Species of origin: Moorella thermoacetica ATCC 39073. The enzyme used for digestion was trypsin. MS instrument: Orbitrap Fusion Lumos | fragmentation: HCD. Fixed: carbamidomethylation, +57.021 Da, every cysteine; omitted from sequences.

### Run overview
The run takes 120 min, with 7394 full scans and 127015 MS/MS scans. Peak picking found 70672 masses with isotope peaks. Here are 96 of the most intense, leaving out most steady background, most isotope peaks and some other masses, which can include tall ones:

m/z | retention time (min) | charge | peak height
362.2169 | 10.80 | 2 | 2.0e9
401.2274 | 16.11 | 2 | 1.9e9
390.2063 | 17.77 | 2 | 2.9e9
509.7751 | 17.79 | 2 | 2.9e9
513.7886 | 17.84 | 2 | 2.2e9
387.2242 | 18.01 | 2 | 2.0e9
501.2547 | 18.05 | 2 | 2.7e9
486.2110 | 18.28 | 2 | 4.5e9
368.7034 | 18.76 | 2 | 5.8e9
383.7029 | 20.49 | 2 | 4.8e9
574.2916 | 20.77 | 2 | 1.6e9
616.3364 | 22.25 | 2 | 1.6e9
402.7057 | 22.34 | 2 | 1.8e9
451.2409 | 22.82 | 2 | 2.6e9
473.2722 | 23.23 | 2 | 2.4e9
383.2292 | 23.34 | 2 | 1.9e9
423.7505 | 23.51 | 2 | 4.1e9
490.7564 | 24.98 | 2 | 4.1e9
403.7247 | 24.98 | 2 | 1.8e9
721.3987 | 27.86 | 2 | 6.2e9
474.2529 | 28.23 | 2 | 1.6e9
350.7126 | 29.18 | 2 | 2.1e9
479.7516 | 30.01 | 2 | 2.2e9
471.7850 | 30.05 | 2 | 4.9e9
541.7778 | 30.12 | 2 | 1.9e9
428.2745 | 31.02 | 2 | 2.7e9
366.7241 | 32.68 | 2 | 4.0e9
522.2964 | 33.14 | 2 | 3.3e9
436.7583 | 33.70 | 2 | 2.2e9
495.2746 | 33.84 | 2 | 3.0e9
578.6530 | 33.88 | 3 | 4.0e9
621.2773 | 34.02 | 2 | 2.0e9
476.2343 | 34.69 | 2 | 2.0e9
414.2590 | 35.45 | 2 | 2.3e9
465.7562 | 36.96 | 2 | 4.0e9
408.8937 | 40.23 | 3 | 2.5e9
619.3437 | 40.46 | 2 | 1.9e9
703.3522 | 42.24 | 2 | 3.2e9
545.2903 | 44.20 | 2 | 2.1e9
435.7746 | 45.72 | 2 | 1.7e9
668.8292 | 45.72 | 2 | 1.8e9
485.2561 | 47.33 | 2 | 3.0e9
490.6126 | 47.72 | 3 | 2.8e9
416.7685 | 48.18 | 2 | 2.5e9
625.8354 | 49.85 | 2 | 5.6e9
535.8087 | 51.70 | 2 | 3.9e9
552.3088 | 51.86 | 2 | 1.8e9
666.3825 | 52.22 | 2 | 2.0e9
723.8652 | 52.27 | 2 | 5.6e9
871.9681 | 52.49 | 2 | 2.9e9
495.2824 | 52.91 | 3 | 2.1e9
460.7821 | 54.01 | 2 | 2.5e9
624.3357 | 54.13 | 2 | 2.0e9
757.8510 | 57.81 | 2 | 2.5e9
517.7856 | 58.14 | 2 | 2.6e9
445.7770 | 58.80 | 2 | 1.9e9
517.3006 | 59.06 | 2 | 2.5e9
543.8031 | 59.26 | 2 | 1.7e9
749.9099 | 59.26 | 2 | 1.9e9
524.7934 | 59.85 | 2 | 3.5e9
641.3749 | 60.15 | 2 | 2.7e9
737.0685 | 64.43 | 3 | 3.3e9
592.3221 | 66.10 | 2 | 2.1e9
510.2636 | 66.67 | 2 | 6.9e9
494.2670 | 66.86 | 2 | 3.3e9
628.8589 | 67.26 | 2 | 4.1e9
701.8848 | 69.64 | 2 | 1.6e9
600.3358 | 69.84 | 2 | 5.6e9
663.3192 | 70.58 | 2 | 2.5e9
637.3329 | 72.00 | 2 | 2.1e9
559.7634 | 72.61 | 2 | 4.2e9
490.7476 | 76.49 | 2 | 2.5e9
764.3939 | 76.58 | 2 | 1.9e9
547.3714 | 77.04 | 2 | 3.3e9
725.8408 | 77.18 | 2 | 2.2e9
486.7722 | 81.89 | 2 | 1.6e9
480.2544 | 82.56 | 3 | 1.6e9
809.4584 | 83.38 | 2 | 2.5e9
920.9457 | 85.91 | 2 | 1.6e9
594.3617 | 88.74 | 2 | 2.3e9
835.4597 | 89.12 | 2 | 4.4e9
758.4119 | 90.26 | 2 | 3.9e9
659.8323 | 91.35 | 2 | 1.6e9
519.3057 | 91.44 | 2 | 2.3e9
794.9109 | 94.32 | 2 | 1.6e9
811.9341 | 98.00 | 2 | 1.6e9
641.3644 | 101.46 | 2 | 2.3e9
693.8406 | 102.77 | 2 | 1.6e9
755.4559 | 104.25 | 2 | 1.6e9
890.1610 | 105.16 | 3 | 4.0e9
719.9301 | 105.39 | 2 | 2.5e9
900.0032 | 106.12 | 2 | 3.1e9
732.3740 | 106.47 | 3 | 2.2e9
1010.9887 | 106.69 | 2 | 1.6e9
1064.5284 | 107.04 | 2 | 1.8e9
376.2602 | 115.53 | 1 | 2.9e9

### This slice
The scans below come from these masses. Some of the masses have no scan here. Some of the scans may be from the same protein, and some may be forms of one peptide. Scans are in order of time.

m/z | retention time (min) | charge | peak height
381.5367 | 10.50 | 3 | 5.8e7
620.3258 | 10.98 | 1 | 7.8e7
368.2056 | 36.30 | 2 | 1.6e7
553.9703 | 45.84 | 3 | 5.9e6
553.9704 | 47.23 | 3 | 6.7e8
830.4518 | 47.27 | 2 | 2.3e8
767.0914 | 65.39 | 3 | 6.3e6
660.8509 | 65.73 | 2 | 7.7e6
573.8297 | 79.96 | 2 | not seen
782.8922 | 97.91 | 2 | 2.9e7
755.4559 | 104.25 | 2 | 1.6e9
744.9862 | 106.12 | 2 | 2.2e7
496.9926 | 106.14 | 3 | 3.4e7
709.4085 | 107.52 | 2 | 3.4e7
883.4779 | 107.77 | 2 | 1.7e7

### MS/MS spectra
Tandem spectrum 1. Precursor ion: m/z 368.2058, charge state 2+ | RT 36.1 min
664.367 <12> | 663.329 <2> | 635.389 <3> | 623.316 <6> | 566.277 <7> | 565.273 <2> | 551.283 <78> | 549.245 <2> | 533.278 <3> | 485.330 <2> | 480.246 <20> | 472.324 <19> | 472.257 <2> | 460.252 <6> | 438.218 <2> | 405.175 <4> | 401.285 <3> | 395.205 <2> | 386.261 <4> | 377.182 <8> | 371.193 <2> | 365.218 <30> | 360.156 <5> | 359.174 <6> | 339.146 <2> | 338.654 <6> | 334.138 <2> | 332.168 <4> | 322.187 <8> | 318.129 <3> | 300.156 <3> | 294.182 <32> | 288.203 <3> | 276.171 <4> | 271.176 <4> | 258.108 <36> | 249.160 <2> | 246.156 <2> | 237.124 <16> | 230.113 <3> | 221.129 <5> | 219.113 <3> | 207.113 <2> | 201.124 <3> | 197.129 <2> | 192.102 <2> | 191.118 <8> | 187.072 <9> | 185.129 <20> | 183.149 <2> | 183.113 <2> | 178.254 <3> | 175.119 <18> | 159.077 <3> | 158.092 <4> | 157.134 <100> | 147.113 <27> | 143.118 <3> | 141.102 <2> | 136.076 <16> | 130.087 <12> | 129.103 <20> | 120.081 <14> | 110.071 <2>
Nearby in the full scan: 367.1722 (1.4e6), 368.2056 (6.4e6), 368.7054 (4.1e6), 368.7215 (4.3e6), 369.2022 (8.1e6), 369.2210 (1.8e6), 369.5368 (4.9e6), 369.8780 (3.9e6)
Hits:
- ALADAFK (very high, 99%)
Protein: Hydroxylamine reductase (hcp, Q2RM63)
Annotation:
157.134  a2
551.283  y5
258.108  ADA internal
294.182  y2
365.218  y3
147.113  y1
480.246  y4
129.103  y1-H2O
185.129  b2
120.081  F immonium
130.087  y1-NH3
664.367  y6
187.072  AD internal
191.118  AF-CO internal
276.171  y2-H2O
405.175  ADAF internal
300.156  LAD internal
533.278  y5-H2O
219.113  AF internal
159.077  AD-CO internal
334.138  DAF internal
371.193  b4

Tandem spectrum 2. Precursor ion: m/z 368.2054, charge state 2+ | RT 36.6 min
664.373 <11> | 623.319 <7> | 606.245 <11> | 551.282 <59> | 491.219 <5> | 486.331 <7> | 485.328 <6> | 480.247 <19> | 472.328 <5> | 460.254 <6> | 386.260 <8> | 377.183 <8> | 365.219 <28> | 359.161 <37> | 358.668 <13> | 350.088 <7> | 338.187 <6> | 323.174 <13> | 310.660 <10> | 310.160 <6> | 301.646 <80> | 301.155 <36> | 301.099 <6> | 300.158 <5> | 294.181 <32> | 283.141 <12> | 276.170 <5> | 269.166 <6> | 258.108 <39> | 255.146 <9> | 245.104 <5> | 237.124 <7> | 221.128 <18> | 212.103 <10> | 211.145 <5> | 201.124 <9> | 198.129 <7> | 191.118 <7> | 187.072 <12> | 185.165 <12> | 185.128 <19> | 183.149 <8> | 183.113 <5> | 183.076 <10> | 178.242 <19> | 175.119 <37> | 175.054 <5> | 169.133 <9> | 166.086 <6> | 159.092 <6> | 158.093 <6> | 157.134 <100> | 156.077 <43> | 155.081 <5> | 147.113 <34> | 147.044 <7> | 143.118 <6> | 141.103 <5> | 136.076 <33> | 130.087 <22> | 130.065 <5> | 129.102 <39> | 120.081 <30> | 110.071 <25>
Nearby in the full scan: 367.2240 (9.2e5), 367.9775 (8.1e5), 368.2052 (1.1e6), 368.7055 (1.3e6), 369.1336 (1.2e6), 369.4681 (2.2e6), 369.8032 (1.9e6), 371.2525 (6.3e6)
Same precursor as scan 1. Recurring here: that scan's b2, y1, y2, y3, y4, y5 and y6.
Hits:
- ALADAFK (very high, 99%)
Protein: Hydroxylamine reductase (hcp, Q2RM63)
Annotation:
157.134  a2
551.282  y5
129.102  y1-H2O
258.108  ADA internal
147.113  y1
294.181  y2
120.081  F immonium
365.219  y3
130.087  y1-NH3
185.128  b2
480.247  y4
664.373  y6
300.158  LAD internal
276.170  y2-H2O

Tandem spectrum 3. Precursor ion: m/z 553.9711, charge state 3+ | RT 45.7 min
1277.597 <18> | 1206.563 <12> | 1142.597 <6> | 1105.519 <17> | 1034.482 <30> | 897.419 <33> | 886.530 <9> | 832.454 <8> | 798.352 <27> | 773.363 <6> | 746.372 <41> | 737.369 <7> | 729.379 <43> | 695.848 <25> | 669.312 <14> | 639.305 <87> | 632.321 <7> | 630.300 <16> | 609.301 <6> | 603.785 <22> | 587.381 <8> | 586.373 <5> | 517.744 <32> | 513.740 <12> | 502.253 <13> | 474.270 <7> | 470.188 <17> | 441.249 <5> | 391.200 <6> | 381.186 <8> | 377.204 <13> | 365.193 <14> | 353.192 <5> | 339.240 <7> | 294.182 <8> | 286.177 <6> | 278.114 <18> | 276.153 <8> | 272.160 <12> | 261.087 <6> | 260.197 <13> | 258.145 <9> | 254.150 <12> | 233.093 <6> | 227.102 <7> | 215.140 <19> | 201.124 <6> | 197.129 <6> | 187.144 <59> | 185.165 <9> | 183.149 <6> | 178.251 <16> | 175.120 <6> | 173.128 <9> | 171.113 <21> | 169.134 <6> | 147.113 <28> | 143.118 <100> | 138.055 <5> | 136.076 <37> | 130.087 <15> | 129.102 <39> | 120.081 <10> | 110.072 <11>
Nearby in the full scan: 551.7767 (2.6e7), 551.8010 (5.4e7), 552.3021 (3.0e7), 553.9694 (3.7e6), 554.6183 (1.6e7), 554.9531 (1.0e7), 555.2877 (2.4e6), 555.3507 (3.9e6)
Hits:
- YNLKPITTPEQDLK (high, 90%)
Protein: Hydroxylamine reductase (hcp, Q2RM63)
Annotation:
729.379  y6
129.102  y1-H2O
136.076  Y immonium
147.113  y1
278.114  b2
130.087  y1-NH3
365.193  y6++
260.197  y2
632.321  y5
261.087  b2-NH3
391.200  b3
Probably mixed in: GITIATAHVEYETEK/3 at m/z 554.62, with b2 171.113, b3 272.160, y2 276.153, y3 377.204, y5 669.312, y6 798.352, y7 897.419, y8 1034.482, y9 1105.519, y10 1206.563, y11 1277.597

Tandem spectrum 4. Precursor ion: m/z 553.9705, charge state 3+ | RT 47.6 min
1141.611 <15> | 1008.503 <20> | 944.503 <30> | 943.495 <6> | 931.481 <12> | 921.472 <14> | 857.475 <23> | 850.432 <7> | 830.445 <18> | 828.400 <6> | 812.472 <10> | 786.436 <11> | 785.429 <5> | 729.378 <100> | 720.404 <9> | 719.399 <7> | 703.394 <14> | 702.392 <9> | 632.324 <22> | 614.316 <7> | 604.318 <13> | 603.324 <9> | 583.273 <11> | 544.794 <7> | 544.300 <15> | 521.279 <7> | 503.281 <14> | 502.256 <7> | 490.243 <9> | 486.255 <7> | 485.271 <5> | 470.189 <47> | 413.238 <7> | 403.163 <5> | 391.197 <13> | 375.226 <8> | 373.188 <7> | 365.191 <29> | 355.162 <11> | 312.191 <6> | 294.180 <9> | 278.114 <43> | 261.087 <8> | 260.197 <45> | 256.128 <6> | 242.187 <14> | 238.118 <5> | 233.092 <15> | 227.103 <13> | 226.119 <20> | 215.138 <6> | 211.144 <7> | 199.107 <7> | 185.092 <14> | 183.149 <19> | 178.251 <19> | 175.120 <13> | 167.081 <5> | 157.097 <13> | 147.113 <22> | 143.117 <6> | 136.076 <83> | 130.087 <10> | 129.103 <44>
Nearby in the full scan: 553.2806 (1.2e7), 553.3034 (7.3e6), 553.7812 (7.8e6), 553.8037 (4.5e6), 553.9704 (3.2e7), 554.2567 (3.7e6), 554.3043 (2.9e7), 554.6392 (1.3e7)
The same precursor as scan 3, but 2 min later. Recurring here: scan 3's b2, b3, y1, y2, y5, y6 and y6++.
Hits:
- YNLKPITTPEQDLK (very high, 99%)
Protein: Hydroxylamine reductase (hcp, Q2RM63)
Annotation:
729.378  y6
136.076  Y immonium
470.189  PEQD internal
260.197  y2
129.103  y1-H2O
278.114  b2
365.191  y6++
632.324  y5
147.113  y1
183.149  PI-CO internal
1141.611  y10
242.187  y2-H2O
503.281  y4
227.103  PE internal
391.197  b3
931.481  y8
355.162  PEQ internal
583.273  PEQDL internal
130.087  y1-NH3
812.472  b7-H2O
294.180  PIT-H2O internal
261.087  b2-NH3
375.226  y3
373.188  b3-H2O
486.255  y4-NH3
211.144  PI internal
413.238  PITT internal
199.107  TP internal
614.316  y5-H2O
215.138  IT internal
312.191  PIT internal
485.271  y4-H2O

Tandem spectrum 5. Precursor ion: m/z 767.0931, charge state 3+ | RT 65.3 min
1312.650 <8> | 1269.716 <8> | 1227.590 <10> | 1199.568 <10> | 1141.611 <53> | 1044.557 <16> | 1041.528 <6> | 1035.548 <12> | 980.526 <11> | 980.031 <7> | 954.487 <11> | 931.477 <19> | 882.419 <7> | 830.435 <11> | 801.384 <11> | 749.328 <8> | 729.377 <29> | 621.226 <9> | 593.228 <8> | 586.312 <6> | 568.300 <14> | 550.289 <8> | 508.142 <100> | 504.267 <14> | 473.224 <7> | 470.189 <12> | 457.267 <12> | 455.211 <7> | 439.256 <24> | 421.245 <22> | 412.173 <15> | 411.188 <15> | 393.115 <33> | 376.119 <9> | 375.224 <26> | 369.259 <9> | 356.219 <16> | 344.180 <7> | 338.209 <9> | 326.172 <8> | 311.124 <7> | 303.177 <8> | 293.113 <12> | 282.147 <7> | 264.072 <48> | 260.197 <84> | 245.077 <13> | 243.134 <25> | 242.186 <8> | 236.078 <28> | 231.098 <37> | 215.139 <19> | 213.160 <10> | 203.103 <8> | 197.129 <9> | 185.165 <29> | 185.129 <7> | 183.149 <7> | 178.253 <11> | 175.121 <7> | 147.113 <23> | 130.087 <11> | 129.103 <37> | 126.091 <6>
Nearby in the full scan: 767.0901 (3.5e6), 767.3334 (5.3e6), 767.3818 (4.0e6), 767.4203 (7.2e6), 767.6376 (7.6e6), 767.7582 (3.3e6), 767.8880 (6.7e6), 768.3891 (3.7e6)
Relative to scan 3, the neutral mass is about 639.37 Da heavier. The peaks in common include that scan's y1, y2 and y6.
Hits:
- VLQEK[Acetyl]YNLKPITTPEQDLK (high, 85%)
Protein: Hydroxylamine reductase (hcp, Q2RM63)
Annotation:
260.197  y2
1141.611  y10
129.103  y1-H2O
729.377  y6
185.165  a2
375.224  y3
147.113  y1
931.477  y8
1044.557  y9
1035.548  y17-NH3++
470.189  PEQD internal
830.435  y7
130.087  y1-NH3
980.526  y16++ iso1
213.160  b2
242.186  y2-H2O
1269.716  y11
980.031  y16++
126.091  K(ac)-NH3 immonium

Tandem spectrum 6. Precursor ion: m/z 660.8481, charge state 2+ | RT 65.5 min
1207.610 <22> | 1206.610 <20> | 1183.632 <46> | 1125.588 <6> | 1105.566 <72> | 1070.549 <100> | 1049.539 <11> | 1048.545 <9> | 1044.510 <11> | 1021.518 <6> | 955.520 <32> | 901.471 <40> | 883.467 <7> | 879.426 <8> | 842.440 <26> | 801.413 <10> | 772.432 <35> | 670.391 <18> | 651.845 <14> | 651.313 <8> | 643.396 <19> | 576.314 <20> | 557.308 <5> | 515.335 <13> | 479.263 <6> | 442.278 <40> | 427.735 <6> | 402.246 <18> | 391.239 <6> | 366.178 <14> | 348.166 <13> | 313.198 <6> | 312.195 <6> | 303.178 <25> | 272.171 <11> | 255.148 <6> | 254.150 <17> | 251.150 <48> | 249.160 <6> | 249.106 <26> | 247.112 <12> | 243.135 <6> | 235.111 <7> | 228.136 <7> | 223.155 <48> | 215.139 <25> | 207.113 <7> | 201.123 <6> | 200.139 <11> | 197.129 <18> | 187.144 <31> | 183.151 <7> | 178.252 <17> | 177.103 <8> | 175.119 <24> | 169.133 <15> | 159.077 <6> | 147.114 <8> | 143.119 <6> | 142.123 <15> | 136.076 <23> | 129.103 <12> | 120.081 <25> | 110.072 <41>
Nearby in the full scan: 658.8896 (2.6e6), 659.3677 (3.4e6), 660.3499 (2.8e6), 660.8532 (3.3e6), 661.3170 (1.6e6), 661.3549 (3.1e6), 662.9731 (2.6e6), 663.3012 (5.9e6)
Hits:
- HLDLGDIDGIPR (very high, 99%)
Protein: Hydroxylamine reductase (hcp, Q2RM63)
Annotation:
1070.549  y10
251.150  b2
223.155  a2
1183.632  y11
110.072  H immonium
442.278  y4
955.520  y9
842.440  y8
175.119  y1
670.391  y6
366.178  b3
651.845  prec-H2O++
348.166  b3-H2O
1049.539  b10
272.171  y2
651.313  b6
879.426  b8
255.148  y2-NH3
479.263  b4
557.308  y5

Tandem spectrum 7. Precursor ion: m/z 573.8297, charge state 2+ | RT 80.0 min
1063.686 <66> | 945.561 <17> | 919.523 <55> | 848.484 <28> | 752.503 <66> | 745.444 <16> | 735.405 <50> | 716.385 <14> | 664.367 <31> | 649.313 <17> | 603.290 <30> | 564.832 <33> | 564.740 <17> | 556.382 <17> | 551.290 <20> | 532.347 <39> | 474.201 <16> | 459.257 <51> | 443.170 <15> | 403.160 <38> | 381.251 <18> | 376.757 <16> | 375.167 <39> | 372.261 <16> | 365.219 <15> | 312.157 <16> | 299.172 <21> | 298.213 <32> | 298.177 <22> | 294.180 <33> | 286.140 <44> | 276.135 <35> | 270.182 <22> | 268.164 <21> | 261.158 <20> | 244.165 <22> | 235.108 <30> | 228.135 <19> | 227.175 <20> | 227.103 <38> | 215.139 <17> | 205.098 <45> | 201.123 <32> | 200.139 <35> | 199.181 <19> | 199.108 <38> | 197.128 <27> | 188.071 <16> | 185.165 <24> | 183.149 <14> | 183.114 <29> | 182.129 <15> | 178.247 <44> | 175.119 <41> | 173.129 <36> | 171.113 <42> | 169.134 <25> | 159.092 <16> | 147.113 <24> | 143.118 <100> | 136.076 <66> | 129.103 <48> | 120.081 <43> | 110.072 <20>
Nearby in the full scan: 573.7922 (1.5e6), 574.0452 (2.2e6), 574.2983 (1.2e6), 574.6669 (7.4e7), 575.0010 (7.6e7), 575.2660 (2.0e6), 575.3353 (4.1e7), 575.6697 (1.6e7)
Relative to scan 1, the neutral mass is about 411.25 Da heavier. The peaks in common include that scan's y1, y2, y3, y5 and y6.
Hits:
- QVALALADAFK (very high, 99%)
Protein: Hydroxylamine reductase (hcp, Q2RM63)
Annotation:
919.523  y9
735.405  y7
129.103  y1-H2O
120.081  F immonium
200.139  a2
294.180  y2
298.213  LAL internal
664.367  y6
848.484  y8
147.113  y1
299.172  b3
551.290  y5
228.135  b2
365.219  y3

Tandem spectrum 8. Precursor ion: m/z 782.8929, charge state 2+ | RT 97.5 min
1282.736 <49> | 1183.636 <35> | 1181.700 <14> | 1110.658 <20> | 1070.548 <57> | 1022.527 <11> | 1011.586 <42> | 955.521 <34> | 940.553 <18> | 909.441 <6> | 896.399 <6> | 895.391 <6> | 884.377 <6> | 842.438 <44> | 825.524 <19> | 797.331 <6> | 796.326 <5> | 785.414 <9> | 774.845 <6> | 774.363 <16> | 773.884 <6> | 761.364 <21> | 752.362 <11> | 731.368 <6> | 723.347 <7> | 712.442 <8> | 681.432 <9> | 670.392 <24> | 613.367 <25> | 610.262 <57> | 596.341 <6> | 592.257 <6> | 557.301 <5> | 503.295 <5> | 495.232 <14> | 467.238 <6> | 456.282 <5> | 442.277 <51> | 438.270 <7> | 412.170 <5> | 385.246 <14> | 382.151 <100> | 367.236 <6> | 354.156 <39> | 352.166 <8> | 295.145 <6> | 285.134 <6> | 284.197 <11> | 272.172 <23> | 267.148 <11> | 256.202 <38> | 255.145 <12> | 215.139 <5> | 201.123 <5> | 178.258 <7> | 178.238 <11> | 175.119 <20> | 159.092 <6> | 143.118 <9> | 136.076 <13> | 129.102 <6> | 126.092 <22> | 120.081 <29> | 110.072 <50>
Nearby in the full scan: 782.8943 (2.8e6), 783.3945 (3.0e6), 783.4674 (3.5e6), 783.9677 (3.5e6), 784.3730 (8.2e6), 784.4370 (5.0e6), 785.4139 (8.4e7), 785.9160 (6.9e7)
Relative to scan 6, the neutral mass is about 244.09 Da heavier. Shared peaks include scan 6's y2, y4, y5, y6, y8, y9, y10 and y11. Moved by the same mass: that scan's b2 to 495.232 (b4 here), b3 to 610.262 (b5 here), b4 to 723.347 (b6 here), b6 to 895.391 (b8 here).
Hits:
- FN[Ammonia-loss]HLDLGDIDGIPR (moderate, 70%)
Protein: Hydroxylamine reductase (hcp, Q2RM63), if the peptide is right
Annotation:
382.151  b3
1070.548  y10
610.262  b5
442.277  y4
110.072  H immonium
842.438  y8
354.156  a3
1183.636  y11
955.521  y9
120.081  F immonium
670.392  y6
272.172  y2
175.119  y1
495.232  b4
255.145  y2-NH3
785.414  y7
723.347  b6
467.238  a4
773.884  prec-H2O++
896.399  b8 iso1
895.391  b8
592.257  b5-H2O
557.301  y5

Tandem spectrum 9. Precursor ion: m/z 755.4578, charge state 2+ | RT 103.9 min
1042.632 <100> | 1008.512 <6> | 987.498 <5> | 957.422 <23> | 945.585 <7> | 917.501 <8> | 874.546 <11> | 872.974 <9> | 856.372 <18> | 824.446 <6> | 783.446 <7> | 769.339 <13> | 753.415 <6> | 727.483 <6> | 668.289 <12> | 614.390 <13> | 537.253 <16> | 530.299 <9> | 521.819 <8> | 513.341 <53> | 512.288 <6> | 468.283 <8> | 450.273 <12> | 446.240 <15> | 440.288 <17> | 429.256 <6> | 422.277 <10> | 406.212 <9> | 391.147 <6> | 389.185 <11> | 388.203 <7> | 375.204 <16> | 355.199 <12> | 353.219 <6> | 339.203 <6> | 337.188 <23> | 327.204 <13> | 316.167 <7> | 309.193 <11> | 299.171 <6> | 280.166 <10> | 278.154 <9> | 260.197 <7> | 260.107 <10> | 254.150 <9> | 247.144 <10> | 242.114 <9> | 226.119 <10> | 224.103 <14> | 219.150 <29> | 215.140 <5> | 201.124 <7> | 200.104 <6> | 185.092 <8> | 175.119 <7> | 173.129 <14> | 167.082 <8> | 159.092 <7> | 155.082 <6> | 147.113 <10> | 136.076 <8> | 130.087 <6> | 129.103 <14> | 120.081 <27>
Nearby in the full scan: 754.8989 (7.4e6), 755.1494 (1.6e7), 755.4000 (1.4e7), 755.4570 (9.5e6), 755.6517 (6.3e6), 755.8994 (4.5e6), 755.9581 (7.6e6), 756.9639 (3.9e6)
Hits:
- IGPSLPAFLTPGVLK (very high, 99%)
Protein: Hydroxylamine reductase (hcp, Q2RM63)
Annotation:
1042.632  y10
513.341  y5
120.081  F immonium
337.188  b4-H2O
440.288  a5
129.103  y1-H2O
224.103  GPS-H2O internal
614.390  y6
327.204  a4
355.199  b4
450.273  b5-H2O
874.546  y8
147.113  y1
242.114  GPS internal
530.299  PAFLT internal
254.150  PGV internal
521.819  y10++
468.283  b5
783.446  b8
316.167  PAF internal
260.197  y2
945.585  y9
727.483  y7
130.087  y1-NH3
429.256  y8-NH3++
Probably mixed in: FVQAVEEHKPQLVGISALLTSTMMQMK/4 at m/z 754.90, with b2 247.144, y2 278.154, b3 375.204, y3 406.212, b4 446.240, y4 537.253, y6 769.339, y7 856.372, y8 957.422

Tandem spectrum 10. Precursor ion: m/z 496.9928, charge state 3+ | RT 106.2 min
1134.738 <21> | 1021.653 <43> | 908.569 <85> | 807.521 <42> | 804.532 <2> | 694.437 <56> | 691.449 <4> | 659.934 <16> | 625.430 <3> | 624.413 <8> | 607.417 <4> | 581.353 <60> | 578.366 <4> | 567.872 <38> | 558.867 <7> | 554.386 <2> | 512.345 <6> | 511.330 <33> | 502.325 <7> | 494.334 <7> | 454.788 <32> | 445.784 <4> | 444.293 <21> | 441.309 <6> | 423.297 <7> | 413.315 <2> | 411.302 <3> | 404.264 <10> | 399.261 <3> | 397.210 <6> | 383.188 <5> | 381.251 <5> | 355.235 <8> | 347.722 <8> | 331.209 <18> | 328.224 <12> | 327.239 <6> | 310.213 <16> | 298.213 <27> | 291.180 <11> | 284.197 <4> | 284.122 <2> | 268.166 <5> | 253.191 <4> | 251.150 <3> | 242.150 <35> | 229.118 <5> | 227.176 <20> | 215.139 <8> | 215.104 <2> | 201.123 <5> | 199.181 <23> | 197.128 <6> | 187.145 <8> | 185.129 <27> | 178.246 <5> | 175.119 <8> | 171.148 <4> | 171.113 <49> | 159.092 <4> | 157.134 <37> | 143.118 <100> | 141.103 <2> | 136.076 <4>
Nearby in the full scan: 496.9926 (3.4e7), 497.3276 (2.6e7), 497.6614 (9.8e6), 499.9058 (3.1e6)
Hits:
- AVAILLTLLHLGVR (very high, 99%)
Protein: Hydroxylamine reductase (hcp, Q2RM63)
Annotation:
143.118  a2
908.569  y8
581.353  y5
694.437  y6
171.113  b2
1021.653  y9
807.521  y7
567.872  y10++
157.134  AI-CO internal
242.150  b3
511.330  y9++
454.788  y8++
298.213  AIL internal
185.129  AI internal
199.181  IL-CO internal
444.293  y4
1134.738  y10
227.176  IL internal
331.209  y3
310.213  LLT-H2O internal
659.934  y12++
328.224  LLT internal
291.180  y5++
404.264  y7++
215.139  LT internal
187.145  LT-CO internal
347.722  y6++
624.413  y11++
175.119  y1
355.235  b4
558.867  y10-H2O++
502.325  y9-H2O++
441.309  ILLT internal
197.128  LT-H2O internal
327.239  a4
284.197  VAI internal
445.784  y8-H2O++
251.150  LH internal

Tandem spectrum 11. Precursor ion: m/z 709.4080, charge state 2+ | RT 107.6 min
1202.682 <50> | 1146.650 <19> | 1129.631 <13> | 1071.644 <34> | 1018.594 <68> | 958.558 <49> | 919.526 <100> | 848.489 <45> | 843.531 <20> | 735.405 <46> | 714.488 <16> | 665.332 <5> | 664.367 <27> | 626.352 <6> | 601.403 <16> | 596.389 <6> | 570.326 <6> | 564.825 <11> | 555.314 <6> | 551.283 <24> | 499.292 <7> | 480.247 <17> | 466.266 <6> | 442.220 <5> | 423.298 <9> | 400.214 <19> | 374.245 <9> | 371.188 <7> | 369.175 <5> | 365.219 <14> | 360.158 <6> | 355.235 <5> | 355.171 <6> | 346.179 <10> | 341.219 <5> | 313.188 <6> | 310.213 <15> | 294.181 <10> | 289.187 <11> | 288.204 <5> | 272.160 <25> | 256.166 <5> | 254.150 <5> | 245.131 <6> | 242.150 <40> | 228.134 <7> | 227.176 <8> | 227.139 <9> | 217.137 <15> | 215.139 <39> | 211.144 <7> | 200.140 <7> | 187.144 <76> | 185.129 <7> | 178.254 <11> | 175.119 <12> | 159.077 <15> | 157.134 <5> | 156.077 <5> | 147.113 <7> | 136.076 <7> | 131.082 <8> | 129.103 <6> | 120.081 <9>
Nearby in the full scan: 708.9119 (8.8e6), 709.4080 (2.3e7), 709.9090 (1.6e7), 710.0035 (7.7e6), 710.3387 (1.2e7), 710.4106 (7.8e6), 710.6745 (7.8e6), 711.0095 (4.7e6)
Relative to scan 7, this peptide measures about 271.16 Da heavier. Shared peaks include that scan's y1, y2, y3, y5, y6, y7, y8 and y9. Shifted by that mass: scan 7's b2 to 499.292 (b5 here), b3 to 570.326 (b6 here).
Hits:
- SALQVALALADAFK (very high, 99%)
Protein: Hydroxylamine reductase (hcp, Q2RM63)
Annotation:
919.526  y9
1018.594  y10
735.405  y7
848.489  y8
242.150  LQ internal
664.367  y6
272.160  b3
551.283  y5
1146.650  y11
480.247  y4
159.077  b2
365.219  y3
1129.631  y11-NH3
564.825  y11-H2O++
294.181  y2
120.081  F immonium
131.082  a2
499.292  b5
147.113  y1
185.129  AL internal
228.134  QV internal
200.140  QV-CO internal
570.326  b6
129.103  y1-H2O
313.188  ALQ internal
256.166  ALA internal
341.219  LQV internal
355.235  VALA internal
157.134  AL-CO internal
254.150  b3-H2O

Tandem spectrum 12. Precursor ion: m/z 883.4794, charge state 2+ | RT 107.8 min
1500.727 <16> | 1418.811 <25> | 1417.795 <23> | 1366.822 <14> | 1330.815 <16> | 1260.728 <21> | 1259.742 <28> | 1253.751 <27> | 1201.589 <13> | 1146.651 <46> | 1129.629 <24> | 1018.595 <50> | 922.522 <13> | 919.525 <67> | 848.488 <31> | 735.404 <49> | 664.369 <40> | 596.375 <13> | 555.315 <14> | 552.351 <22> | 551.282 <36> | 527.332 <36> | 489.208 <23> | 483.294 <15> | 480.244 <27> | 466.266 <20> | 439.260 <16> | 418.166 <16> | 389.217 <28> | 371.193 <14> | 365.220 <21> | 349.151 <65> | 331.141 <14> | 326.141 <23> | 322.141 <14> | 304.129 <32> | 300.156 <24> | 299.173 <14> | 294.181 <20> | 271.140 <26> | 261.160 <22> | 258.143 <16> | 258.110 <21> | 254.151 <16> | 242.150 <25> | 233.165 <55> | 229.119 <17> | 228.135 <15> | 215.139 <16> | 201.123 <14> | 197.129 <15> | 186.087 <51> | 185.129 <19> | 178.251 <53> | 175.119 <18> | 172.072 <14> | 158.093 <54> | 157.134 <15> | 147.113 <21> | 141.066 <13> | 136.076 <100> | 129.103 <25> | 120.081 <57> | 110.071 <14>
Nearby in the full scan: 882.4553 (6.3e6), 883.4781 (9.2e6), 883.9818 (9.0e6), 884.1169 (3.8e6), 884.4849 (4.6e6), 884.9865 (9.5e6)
Against scan 11, this peptide measures about 348.14 Da heavier. Recurring here: scan 11's y4, y5, y6, y7, y8, y9, y10 and y11.
Hits:
- NAYSALQVALALADAFK (very high, 99%)
Protein: Hydroxylamine reductase (hcp, Q2RM63)
Annotation:
136.076  Y immonium
919.525  y9
349.151  b3
120.081  F immonium
158.093  a2
186.087  b2
1018.595  y10
735.404  y7
1146.651  y11
664.369  y6
551.282  y5
304.129  AYS-H2O internal
848.488  y8
1259.742  y12
480.244  y4
129.103  y1-H2O
242.150  LQ internal
300.156  LAD internal
1129.629  y11-NH3
1417.795  y14
489.208  b5-H2O
258.110  ADA internal
147.113  y1
365.220  y3
294.181  y2
185.129  AL internal
157.134  AL-CO internal
228.135  QV internal
371.193  ALAD internal
299.173  QVA internal
322.141  AYS internal
331.141  b3-H2O

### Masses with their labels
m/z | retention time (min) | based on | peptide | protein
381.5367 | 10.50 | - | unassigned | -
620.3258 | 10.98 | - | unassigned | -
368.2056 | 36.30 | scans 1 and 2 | ALADAFK | hcp
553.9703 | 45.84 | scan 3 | YNLKPITTPEQDLK | hcp
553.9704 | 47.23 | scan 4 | YNLKPITTPEQDLK | hcp
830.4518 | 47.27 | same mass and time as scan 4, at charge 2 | YNLKPITTPEQDLK | hcp
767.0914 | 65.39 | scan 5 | VLQEK[Acetyl]YNLKPITTPEQDLK | hcp
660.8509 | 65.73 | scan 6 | HLDLGDIDGIPR | hcp
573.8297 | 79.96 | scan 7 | QVALALADAFK | hcp
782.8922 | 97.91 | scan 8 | FN[Ammonia-loss]HLDLGDIDGIPR (uncertain) | hcp, if the peptide is right
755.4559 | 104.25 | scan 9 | IGPSLPAFLTPGVLK | hcp
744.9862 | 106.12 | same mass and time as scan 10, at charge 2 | AVAILLTLLHLGVR | hcp
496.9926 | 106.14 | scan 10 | AVAILLTLLHLGVR | hcp
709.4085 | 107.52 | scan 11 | SALQVALALADAFK | hcp
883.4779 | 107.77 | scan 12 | NAYSALQVALALADAFK | hcp

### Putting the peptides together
- Scans 1, 2, 3, 4, 5, 6, 7, 9, 10, 11 and 12: 9 peptides of Hydroxylamine reductase (hcp, Q2RM63). These scans cover residues 318-329, 338-354, 373-386 and 390-423 of its 427 residues. Scan 8 may belong here too.